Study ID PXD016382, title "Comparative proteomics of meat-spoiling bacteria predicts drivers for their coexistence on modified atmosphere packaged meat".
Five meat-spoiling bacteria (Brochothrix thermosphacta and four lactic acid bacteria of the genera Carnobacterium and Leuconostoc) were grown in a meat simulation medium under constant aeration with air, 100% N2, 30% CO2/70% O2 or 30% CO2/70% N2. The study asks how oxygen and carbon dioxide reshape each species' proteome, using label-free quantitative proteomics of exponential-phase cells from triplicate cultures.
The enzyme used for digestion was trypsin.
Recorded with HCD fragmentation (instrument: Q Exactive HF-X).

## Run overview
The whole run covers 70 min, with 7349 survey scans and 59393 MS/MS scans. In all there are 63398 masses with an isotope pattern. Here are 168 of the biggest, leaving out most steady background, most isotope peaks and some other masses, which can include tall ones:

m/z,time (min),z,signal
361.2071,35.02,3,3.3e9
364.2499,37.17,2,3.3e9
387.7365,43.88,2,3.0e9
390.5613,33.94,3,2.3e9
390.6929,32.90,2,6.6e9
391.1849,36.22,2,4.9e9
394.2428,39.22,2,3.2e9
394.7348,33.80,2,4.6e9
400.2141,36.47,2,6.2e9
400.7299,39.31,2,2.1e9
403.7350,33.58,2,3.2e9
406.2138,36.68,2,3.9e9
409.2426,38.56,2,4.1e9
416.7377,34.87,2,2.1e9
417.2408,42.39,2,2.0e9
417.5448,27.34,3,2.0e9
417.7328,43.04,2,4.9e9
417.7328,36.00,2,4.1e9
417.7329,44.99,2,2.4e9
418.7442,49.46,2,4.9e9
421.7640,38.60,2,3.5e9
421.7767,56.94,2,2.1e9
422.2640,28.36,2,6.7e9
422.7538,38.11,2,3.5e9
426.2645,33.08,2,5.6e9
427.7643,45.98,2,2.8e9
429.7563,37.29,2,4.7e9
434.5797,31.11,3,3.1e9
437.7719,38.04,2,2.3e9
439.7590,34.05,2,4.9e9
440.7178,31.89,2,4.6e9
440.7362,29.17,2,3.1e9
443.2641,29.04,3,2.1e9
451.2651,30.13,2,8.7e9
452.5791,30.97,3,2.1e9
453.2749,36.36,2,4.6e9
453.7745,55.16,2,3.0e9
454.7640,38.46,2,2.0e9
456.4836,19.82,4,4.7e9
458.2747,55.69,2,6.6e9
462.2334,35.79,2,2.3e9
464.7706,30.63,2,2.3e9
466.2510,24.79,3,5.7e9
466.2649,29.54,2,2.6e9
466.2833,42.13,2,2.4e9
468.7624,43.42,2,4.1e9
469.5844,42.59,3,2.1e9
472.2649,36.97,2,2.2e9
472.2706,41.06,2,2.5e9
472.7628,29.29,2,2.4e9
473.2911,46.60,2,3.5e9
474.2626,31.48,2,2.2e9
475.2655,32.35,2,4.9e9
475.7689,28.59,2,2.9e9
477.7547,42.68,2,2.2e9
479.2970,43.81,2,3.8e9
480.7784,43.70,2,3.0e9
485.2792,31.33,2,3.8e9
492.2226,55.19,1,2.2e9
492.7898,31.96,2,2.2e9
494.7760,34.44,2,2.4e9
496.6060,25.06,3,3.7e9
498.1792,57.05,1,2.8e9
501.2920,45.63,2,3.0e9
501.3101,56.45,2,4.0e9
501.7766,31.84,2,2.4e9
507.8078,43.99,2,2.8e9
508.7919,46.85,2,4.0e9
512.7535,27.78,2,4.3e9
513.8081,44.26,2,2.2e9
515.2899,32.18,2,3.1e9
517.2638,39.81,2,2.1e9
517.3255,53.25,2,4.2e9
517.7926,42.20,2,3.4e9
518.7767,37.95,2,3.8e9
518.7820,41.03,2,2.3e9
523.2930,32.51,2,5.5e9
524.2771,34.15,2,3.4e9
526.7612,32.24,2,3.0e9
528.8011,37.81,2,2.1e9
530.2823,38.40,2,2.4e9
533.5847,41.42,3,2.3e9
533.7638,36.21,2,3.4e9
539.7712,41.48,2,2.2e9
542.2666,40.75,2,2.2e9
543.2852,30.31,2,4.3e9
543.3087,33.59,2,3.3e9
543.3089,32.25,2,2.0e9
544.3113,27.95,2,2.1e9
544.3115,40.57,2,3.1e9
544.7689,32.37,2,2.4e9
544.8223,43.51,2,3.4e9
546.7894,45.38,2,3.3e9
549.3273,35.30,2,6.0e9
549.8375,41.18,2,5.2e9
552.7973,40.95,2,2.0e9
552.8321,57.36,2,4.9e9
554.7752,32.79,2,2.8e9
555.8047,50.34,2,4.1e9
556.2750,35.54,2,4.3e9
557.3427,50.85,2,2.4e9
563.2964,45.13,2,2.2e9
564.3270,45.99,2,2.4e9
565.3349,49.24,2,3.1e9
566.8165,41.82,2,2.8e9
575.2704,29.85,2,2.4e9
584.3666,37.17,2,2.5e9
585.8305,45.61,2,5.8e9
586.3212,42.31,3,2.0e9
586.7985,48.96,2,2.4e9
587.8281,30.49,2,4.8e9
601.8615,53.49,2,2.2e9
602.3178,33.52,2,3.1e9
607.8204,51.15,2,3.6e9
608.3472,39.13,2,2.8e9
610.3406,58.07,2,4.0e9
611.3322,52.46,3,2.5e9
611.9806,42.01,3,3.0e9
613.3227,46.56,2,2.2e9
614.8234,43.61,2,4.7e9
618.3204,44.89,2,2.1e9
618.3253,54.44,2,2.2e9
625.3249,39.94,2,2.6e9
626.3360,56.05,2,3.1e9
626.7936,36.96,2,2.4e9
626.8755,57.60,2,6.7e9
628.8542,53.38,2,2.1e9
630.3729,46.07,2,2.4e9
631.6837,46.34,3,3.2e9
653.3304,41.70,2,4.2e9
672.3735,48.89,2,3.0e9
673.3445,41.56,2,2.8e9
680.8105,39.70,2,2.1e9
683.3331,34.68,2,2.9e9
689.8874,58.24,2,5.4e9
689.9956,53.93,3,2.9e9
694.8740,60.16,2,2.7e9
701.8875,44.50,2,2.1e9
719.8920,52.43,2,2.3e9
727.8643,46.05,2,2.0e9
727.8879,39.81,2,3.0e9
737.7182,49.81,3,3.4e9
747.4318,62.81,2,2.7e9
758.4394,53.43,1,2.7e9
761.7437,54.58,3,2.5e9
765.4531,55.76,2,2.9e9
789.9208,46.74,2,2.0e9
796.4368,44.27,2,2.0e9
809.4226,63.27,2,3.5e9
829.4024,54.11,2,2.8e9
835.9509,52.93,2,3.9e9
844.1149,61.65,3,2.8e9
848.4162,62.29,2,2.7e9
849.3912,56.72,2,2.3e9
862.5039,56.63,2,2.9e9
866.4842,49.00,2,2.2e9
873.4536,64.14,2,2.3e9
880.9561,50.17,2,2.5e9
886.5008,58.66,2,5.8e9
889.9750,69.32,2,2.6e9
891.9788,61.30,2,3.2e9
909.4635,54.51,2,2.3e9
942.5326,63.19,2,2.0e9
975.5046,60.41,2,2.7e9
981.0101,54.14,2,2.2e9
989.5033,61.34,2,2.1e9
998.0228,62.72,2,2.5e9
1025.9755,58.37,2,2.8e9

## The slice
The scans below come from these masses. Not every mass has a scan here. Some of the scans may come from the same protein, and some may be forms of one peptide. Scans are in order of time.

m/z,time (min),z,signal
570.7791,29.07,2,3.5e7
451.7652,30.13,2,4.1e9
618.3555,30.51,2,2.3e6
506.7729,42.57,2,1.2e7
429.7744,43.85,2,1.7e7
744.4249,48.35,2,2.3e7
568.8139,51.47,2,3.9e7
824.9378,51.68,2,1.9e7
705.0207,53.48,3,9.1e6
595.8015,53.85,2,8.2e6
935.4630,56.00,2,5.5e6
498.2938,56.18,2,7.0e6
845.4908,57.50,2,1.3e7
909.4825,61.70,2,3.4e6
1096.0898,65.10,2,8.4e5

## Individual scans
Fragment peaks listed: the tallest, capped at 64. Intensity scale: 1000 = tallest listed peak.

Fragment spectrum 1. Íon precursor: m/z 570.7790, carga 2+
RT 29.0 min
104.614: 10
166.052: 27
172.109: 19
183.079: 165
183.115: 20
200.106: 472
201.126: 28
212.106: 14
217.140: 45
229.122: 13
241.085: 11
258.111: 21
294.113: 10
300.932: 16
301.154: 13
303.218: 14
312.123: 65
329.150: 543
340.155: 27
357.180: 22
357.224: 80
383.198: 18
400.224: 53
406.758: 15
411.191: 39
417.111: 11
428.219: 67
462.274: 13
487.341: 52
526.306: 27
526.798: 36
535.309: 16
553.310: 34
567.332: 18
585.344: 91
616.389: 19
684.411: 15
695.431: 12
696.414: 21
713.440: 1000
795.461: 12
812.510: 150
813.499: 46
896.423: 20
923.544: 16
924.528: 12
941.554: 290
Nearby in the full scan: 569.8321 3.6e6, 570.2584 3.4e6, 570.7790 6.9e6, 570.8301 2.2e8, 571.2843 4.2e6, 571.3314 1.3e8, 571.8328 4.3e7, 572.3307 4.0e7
Annotation: y7 (896.423), a2 (217.140)
Plausible peptides:
1) MIEQNYTNK	0.60

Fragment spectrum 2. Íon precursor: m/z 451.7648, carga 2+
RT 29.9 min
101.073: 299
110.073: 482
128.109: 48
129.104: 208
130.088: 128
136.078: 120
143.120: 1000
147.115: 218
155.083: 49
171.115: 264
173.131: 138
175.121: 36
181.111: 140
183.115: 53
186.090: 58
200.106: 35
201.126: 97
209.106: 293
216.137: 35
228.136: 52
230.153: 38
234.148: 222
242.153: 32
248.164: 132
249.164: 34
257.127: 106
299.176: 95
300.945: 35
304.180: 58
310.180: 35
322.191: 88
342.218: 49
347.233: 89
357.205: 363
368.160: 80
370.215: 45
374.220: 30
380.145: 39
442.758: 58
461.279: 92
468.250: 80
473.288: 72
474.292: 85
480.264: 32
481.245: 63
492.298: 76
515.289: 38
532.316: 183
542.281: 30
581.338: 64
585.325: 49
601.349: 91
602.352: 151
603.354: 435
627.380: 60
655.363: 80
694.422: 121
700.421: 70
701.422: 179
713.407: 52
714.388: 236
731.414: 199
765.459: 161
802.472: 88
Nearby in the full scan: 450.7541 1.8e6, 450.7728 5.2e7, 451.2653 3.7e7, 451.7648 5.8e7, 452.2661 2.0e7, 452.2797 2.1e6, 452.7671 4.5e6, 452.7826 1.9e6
Annotation: y1 (147.115), y2 (248.164), y4 (468.250), y5 (581.338), y6 (694.422), y7 (765.459), b2 (209.106), b3 (322.191), b5 (492.298), b6 (655.363), y1-18 (129.104), y1-17 (130.088), y2-18 (230.153), b3-18 (304.180), b5-18 (474.292), a2 (181.111), parent-18^2 (442.758), imm(H) (110.073), imm(Y) (136.078)
Plausible peptides:
1) HAIIGYTK	0.99
Likely interfering peptide: GLQAANISK, charge 2, m/z 451.26; its peaks: b2 (171.115), y2 (234.148), b3 (299.176), y3 (347.233), b4 (370.215), y4 (461.279), y5 (532.316), y6 (603.354), y7 (731.414)

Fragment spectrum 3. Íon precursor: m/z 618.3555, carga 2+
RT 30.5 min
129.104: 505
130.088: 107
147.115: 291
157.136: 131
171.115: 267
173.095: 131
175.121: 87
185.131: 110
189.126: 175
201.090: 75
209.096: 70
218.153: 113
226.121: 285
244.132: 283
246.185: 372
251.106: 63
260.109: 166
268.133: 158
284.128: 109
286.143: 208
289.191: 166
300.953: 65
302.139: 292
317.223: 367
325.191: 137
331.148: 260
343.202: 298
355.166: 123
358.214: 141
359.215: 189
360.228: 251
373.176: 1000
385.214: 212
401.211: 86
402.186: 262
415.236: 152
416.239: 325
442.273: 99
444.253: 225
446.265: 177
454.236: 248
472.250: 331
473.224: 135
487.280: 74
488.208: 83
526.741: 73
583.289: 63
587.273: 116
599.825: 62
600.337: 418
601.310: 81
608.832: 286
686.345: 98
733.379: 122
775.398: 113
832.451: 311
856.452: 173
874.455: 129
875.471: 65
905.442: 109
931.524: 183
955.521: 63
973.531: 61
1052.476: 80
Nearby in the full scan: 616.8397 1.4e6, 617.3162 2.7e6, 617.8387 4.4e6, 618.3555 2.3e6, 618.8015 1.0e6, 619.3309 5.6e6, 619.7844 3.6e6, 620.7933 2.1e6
Annotation: none made
Plausible peptides: no confident match

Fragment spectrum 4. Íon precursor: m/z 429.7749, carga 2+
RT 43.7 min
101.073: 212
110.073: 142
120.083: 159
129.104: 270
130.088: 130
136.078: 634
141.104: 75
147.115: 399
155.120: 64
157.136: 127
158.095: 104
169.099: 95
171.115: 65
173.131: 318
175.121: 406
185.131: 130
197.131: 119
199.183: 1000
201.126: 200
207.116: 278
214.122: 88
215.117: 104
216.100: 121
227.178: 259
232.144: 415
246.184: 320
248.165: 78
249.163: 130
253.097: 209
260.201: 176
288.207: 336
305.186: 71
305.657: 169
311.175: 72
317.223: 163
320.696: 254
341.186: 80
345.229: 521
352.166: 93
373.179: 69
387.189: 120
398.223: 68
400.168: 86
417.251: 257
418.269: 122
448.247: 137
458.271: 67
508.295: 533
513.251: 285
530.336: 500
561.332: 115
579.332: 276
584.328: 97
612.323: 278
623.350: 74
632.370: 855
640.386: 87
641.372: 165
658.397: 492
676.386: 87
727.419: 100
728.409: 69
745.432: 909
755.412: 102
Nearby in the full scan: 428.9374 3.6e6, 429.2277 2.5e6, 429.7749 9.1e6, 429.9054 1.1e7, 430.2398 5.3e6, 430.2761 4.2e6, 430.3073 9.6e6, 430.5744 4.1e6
Annotation: y1 (147.115), y2 (246.184), y4 (448.247), y5 (561.332), y6 (632.370), b2 (227.178), y1-18 (129.104), y1-17 (130.088), a2 (199.183)
Plausible peptides:
1) LIALSDVK	0.99
Likely interfering peptide: LFHDVPAYIGR, charge 3, m/z 429.91; its peaks: y1 (175.121), y2 (232.144), y3 (345.229), b3 (398.223), y4 (508.295), b4 (513.251), y5 (579.332), b5 (612.323), y6 (676.386)

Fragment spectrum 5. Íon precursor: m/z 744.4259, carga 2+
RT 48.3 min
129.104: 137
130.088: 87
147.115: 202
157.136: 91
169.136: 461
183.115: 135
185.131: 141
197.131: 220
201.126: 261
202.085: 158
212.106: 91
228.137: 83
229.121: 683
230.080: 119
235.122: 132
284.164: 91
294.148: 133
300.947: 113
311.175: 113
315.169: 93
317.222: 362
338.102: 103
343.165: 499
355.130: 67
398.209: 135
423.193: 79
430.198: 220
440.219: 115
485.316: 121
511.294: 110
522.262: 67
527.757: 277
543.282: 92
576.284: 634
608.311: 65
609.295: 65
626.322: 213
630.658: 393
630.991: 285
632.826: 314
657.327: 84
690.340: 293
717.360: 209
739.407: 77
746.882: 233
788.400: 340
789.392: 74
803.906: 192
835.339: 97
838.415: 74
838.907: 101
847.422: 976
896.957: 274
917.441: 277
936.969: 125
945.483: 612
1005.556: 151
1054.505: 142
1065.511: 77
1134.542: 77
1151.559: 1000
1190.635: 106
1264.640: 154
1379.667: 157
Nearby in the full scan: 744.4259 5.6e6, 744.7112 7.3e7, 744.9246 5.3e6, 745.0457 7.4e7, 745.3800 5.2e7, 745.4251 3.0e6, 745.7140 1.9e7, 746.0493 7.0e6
Annotation: y1 (147.115), y5 (485.316), y10 (1005.556), y12 (1190.635), b2 (185.131), y1-18 (129.104), y1-17 (130.088), a2 (157.136)
Plausible peptides:
1) LAIGQSTFNAPIAGK	0.90
Likely interfering peptide: LDNPVSNLDLPHEAGNNDGLK, charge 3, m/z 744.71; its peaks: b2 (229.121), y3 (317.222), b3 (343.165), b4 (440.219), b6 (626.322), y7 (717.360), y8 (788.400), y9 (917.441), y10 (1054.505), y11 (1151.559), y12 (1264.640), y13 (1379.667)

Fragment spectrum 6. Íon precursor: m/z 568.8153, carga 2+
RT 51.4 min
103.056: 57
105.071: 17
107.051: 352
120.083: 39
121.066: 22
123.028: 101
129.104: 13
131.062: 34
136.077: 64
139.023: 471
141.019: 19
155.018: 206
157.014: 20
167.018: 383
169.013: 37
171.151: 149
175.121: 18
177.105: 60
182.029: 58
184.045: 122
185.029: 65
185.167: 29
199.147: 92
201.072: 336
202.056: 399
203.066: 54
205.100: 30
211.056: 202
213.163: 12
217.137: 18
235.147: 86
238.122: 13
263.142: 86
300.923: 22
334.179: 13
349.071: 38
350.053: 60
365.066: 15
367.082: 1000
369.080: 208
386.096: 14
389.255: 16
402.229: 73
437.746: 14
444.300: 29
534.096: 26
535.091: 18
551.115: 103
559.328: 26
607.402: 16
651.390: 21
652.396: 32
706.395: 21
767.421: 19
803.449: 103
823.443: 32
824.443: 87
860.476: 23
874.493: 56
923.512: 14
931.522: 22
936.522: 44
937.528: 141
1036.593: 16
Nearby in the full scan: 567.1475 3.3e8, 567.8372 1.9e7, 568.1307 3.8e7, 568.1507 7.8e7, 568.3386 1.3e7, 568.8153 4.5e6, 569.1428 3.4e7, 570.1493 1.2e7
Annotation: y1 (175.121), y4 (444.300), y5 (559.328), y6 (706.395), y7 (803.449), y7^2 (402.229), y8 (874.493), y8^2 (437.746), b2 (263.142), b3 (334.179), a2 (235.147), imm(F) (120.083), imm(Y) (136.077)
Plausible peptides:
1) VYAPFDGIVR	0.90
Likely interfering peptide: VVLGDYVTLR, charge 2, m/z 567.84; its peaks: b2 (199.147), y3 (389.255), y5 (651.390), y7 (823.443), y8 (936.522)

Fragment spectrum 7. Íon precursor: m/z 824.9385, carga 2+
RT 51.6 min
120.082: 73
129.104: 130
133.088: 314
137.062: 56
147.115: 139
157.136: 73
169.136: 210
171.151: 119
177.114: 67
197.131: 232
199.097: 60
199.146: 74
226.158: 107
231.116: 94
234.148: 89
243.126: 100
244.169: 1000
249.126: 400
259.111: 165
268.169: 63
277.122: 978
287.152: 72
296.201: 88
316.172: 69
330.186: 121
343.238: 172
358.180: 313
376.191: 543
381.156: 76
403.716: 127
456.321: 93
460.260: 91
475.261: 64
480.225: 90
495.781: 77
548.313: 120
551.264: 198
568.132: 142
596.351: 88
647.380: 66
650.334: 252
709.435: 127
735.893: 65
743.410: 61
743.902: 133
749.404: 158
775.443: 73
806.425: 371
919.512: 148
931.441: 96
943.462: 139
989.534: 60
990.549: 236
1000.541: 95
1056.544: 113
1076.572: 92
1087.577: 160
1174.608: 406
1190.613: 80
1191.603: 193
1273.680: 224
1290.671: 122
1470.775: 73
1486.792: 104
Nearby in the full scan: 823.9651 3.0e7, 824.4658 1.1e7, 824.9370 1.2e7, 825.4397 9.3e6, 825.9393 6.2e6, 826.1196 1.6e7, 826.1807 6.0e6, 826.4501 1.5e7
Annotation: y1 (147.115), y2 (244.169), y3 (343.238), y4 (456.321), y9 (1000.541), y10 (1087.577), y11 (1174.608), y12 (1273.680), b2 (277.122), b3 (376.191), b4 (475.261), y1-18 (129.104), y2-18 (226.158), b2-18 (259.111), b3-18 (358.180), a2 (249.126), internal VP-28 (169.136), internal VV-28 (171.151), internal VP (197.131), internal VV (199.146), imm(F) (120.082)
Plausible peptides:
1) EFVVSSSDNDIIVPK	0.99

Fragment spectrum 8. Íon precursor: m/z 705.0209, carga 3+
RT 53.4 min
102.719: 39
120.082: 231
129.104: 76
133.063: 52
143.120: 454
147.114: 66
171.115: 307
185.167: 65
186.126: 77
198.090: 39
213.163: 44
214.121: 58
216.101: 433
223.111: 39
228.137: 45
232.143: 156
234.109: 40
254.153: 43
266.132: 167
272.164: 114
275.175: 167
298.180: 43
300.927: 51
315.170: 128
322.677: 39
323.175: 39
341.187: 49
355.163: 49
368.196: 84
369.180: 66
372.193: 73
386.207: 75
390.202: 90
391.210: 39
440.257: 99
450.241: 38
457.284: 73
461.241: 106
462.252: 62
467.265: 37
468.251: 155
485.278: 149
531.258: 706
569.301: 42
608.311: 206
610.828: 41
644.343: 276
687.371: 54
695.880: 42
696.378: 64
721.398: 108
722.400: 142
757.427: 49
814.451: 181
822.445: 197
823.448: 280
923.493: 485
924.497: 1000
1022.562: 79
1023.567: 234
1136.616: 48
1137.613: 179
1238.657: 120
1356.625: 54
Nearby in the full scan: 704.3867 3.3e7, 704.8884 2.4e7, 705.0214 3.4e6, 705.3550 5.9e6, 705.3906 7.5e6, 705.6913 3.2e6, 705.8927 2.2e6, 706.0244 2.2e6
Annotation: y2 (232.143), y5 (531.258), y5^2 (266.132), y6 (644.343), y6^2 (322.677), y7 (757.427), y8 (814.451), b14 (1356.625), internal IPS (298.180), internal GSLG (315.170), imm(F) (120.082)
Plausible peptides:
1) DKTFSSGSLGDGFGIIPSDGR	0.90
Likely interfering peptide: GITNVTTIFADGAK, charge 2, m/z 704.39; its peaks: y1 (147.114), b2 (171.115), b3 (272.164), y3 (275.175), b4 (386.207), y4 (390.202), y5 (461.241), b5 (485.278), y6 (608.311), b7 (687.371), y7 (721.398), y8 (822.445), y9 (923.493), y10 (1022.562)

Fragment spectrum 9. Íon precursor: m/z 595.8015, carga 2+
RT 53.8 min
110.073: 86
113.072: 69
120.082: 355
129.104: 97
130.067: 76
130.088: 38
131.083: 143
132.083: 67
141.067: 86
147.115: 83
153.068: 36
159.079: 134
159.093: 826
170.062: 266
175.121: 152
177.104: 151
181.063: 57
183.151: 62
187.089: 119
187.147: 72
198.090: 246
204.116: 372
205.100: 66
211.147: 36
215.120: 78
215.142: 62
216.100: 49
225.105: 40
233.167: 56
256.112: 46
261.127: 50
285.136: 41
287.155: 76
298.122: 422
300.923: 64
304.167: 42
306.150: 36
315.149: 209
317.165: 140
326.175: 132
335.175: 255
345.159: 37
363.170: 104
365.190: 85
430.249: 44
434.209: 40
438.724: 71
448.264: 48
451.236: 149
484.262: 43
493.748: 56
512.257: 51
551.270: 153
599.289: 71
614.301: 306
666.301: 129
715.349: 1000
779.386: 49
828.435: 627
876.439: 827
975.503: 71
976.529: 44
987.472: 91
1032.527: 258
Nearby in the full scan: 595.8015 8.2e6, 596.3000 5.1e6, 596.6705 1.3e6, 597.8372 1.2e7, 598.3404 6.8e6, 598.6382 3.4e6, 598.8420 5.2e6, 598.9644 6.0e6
Annotation: y1 (175.121), y2 (304.167), y3 (451.236), y4 (614.301), y5 (715.349), y6 (828.435), y7 (975.503), y8 (1032.527), b2 (159.079), b3 (216.100), b4 (363.170), y3-17 (434.209), b2-18 (141.067), b3-18 (198.090), b4-18 (345.159), a2 (131.083), a4 (335.175), internal TGF (306.150), imm(F) (120.082)
Plausible peptides:
1) GTGFITYFER	0.99
Likely interfering peptide: WQPIDWSMK, charge 2, m/z 595.79; its peaks: y1 (147.115), b2 (315.149), y3 (365.190), y4 (551.270), y5 (666.301), y6 (779.386), y7 (876.439)

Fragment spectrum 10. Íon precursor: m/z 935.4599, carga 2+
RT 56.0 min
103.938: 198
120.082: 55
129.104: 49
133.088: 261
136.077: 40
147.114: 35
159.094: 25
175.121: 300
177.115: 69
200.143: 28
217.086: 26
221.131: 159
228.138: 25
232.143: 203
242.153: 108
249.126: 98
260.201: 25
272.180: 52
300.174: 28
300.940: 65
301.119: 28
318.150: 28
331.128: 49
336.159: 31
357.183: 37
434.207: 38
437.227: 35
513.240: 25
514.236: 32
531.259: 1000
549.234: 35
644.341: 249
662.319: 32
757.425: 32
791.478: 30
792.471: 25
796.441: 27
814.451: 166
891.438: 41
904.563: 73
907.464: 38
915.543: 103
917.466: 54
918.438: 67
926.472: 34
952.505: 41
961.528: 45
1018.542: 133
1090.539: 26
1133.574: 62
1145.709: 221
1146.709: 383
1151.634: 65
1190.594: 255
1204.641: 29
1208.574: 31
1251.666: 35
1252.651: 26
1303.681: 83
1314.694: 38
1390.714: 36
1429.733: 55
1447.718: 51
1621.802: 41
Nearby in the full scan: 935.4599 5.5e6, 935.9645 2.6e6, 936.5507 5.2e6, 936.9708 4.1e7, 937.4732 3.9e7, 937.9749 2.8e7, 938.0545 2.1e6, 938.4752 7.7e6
Compared with scan 8, the neutral mass is about 243.14 Da lighter. The peaks in common include scan 8's y2, y5, y6, y7 and y8.
Annotation: y1 (175.121), y2 (232.143), y4 (434.207), y5 (531.259), y6 (644.341), y7 (757.425), y8 (814.451), y9 (961.528), y10 (1018.542), y11 (1133.574), y12 (1190.594), y13 (1303.681), y14 (1390.714), y17 (1621.802), b2 (249.126), b3 (336.159), y5-17 (514.236), y8-18 (796.441), y15-18 (1429.733), b3-18 (318.150), b6-18 (549.234), b7-18 (662.319), b13-18 (1208.574), a2 (221.131), imm(F) (120.082)
Plausible peptides:
1) TFSSGSLGDGFGIIPSDGR	0.90

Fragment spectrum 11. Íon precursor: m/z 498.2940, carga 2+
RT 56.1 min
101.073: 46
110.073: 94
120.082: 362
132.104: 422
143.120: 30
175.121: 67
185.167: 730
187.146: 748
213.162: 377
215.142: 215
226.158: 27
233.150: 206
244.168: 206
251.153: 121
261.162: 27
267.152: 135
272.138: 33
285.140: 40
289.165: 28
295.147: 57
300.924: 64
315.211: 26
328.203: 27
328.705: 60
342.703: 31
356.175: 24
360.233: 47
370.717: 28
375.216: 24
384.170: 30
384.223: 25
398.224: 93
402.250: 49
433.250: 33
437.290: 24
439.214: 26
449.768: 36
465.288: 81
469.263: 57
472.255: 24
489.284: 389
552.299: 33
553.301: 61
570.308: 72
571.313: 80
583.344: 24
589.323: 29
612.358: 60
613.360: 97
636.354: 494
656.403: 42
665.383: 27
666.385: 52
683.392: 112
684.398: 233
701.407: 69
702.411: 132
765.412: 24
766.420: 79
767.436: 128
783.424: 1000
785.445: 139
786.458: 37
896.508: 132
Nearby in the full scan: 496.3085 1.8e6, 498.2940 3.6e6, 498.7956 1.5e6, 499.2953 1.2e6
Annotation: y1 (175.121), y2 (289.165), y3 (402.250), y4 (489.284), y5 (636.354), y6 (783.424), y7 (896.508), b2 (213.162), b3 (360.233), y2-17 (272.138), y4-17 (472.255), y6-18 (765.412), a2 (185.167), internal LF (261.162), internal FF-28 (267.152), internal FF (295.147), imm(F) (120.082)
Plausible peptides:
1) VLFFSLNR	0.99

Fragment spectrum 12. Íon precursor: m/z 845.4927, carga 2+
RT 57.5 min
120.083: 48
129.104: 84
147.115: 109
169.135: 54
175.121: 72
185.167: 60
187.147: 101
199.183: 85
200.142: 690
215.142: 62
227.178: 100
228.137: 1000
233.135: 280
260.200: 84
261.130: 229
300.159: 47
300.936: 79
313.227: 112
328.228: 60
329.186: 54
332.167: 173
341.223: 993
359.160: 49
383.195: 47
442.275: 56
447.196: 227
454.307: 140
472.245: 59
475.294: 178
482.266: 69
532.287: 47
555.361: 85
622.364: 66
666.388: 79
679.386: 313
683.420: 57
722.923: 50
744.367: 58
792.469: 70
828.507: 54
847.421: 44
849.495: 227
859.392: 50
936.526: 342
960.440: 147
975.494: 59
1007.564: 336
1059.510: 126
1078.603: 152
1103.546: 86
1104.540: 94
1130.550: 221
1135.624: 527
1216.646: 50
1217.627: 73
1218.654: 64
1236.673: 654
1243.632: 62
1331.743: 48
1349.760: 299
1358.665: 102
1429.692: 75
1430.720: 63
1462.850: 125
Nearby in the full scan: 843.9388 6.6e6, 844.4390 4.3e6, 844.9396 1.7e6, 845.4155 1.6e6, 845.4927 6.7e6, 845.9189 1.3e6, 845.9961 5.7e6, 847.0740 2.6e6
Annotation: y1 (147.115), y2 (260.200), y4 (475.294), y5 (622.364), y6 (679.386), y7 (792.469), y8 (849.495), y9 (936.526), y10 (1007.564), y11 (1078.603), y12 (1135.624), y13 (1236.673), y14 (1349.760), y15 (1462.850), b2 (228.137), b3 (341.223), b4 (454.307), b5 (555.361), b7 (683.420), y1-18 (129.104), y13-18 (1218.654), y14-18 (1331.743), y15-18^2 (722.923), b7-17 (666.388), a2 (200.142), a3 (313.227), internal LT-28 (187.147), internal IL-28 (199.183), internal LT (215.142), internal IL (227.178), internal LLT (328.228), internal SQL (329.186), imm(F) (120.083)
Plausible peptides:
1) NILLTGAASGIGFSQLK	0.99
Likely interfering peptide: M[+15.9949]LADIAVTDFDTFSK, charge 2, m/z 845.42; its peaks: b2 (261.130), b3 (332.167), b4 (447.196), y4 (482.266), y6 (744.367), y7 (859.392), y8 (960.440), y9 (1059.510), y10 (1130.550), y11 (1243.632), y12 (1358.665)

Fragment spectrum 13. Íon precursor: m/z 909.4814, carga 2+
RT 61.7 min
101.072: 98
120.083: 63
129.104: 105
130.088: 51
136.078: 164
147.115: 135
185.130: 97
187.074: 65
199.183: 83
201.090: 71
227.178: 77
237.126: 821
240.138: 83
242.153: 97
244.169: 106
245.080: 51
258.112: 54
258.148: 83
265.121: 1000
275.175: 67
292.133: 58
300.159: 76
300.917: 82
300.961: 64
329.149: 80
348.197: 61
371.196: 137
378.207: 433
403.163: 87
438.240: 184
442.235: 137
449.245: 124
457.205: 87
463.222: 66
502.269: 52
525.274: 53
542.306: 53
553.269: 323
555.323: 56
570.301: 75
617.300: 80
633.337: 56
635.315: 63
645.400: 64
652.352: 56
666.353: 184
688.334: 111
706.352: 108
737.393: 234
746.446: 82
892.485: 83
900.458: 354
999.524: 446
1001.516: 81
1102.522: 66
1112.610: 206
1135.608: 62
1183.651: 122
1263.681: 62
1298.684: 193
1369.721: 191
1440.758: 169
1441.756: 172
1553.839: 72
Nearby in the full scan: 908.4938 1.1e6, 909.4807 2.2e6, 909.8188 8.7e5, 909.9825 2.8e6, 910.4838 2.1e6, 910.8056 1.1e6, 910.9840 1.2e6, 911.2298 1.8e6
Annotation: y1 (147.115), y2 (275.175), y3 (438.240), y4 (553.269), y5 (666.353), y6 (737.393), y7 (900.458), y8 (999.524), y9 (1112.610), y10 (1183.651), y11 (1298.684), y12 (1369.721), y13 (1440.758), y14 (1553.839), b2 (265.121), b3 (378.207), b4 (449.245), b6 (635.315), b7 (706.352), y1-18 (129.104), y1-17 (130.088), y2-17 (258.148), b5-18 (502.269), b6-18 (617.300), b7-18 (688.334), a2 (237.126), internal LA (185.130), internal AD (187.074), internal AAD (258.112), internal YQ (292.133), internal DAI (300.159), internal AADA (329.149), internal YLA (348.197), internal LAAD (371.196), internal YALD (463.222), imm(Q) (101.072), imm(Y) (136.078), y13+i (1441.756)
Plausible peptides:
1) TYLAADAIVYALDYQK	0.99

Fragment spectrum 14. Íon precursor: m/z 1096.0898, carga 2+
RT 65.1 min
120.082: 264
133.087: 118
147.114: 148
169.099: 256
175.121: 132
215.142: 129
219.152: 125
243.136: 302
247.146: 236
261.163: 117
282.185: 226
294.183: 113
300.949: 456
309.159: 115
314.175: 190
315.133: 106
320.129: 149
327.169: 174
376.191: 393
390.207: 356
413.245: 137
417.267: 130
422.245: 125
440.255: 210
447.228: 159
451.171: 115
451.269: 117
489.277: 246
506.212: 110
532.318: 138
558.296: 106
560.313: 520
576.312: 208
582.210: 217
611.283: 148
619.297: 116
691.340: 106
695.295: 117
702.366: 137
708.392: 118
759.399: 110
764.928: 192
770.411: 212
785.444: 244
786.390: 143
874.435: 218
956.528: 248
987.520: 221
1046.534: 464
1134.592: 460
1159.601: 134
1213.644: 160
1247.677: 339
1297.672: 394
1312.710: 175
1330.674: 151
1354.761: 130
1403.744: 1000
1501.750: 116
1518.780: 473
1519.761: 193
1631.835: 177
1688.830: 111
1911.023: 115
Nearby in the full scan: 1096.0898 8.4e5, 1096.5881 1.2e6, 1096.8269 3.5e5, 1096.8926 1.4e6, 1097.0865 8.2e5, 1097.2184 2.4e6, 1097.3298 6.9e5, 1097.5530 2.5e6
Annotation: y1 (175.121), y5 (576.312), y6 (691.340), y10 (1046.534), y11 (1159.601), y13 (1403.744), y13^2 (702.366), y14 (1518.780), y15 (1631.835), b2 (247.146), b3 (376.191), b4 (489.277), b5 (560.313), y5-18 (558.296), y14-17 (1501.750), b7-18 (770.411), a2 (219.152), a5 (532.318), internal ELA (314.175), internal VELA (413.245), imm(F) (120.082)
Plausible peptides:
1) FVELAIDPFIGNAIDNTVSR	0.99

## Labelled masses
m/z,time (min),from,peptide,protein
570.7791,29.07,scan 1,MIEQNYTNK (uncertain),"3-oxoacyl-[acyl-carrier protein] reductase (A0ABM9V9X5), if the peptide is right"
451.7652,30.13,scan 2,HAIIGYTK,3-oxoacyl-[acyl-carrier protein] reductase (A0ABM9V9X5)
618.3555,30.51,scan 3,no label,-
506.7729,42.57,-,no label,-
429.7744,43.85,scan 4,LIALSDVK,"Lactose and galactose permease, GPH translocator family (A0ABM9V9M3)"
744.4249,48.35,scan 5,LAIGQSTFNAPIAGK,"Lactose and galactose permease, GPH translocator family (A0ABM9V9M3)"
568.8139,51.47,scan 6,VYAPFDGIVR,"Lactose and galactose permease, GPH translocator family (A0ABM9V9M3)"
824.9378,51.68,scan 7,EFVVSSSDNDIIVPK,"Lactose and galactose permease, GPH translocator family (A0ABM9V9M3)"
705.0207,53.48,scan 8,DKTFSSGSLGDGFGIIPSDGR,"Lactose and galactose permease, GPH translocator family (A0ABM9V9M3)"
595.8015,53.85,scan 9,GTGFITYFER,"Lactose and galactose permease, GPH translocator family (A0ABM9V9M3)"
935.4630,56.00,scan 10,TFSSGSLGDGFGIIPSDGR,"Lactose and galactose permease, GPH translocator family (A0ABM9V9M3)"
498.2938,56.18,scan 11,VLFFSLNR,"Lactose and galactose permease, GPH translocator family (A0ABM9V9M3)"
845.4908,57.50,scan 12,NILLTGAASGIGFSQLK,3-oxoacyl-[acyl-carrier protein] reductase (A0ABM9V9X5)
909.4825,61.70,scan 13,TYLAADAIVYALDYQK,3-oxoacyl-[acyl-carrier protein] reductase (A0ABM9V9X5)
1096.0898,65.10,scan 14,FVELAIDPFIGNAIDNTVSR,"Lactose and galactose permease, GPH translocator family (A0ABM9V9M3)"

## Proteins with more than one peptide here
- Scans 2, 12 and 13: 3 peptides of 3-oxoacyl-[acyl-carrier protein] reductase (C122C_1778, A0ABM9V9X5). These scans cover residues 10-42 and 153-160 of its 245 residues. Scan 1 may belong here too.
- Scans 4, 5, 6, 7, 8, 9, 10, 11 and 14: 9 peptides of Lactose and galactose permease, GPH translocator family (C122C_1102, A0ABM9V9M3). These scans cover residues 65-84, 183-190, 471-539 and 571-580 of its 642 residues.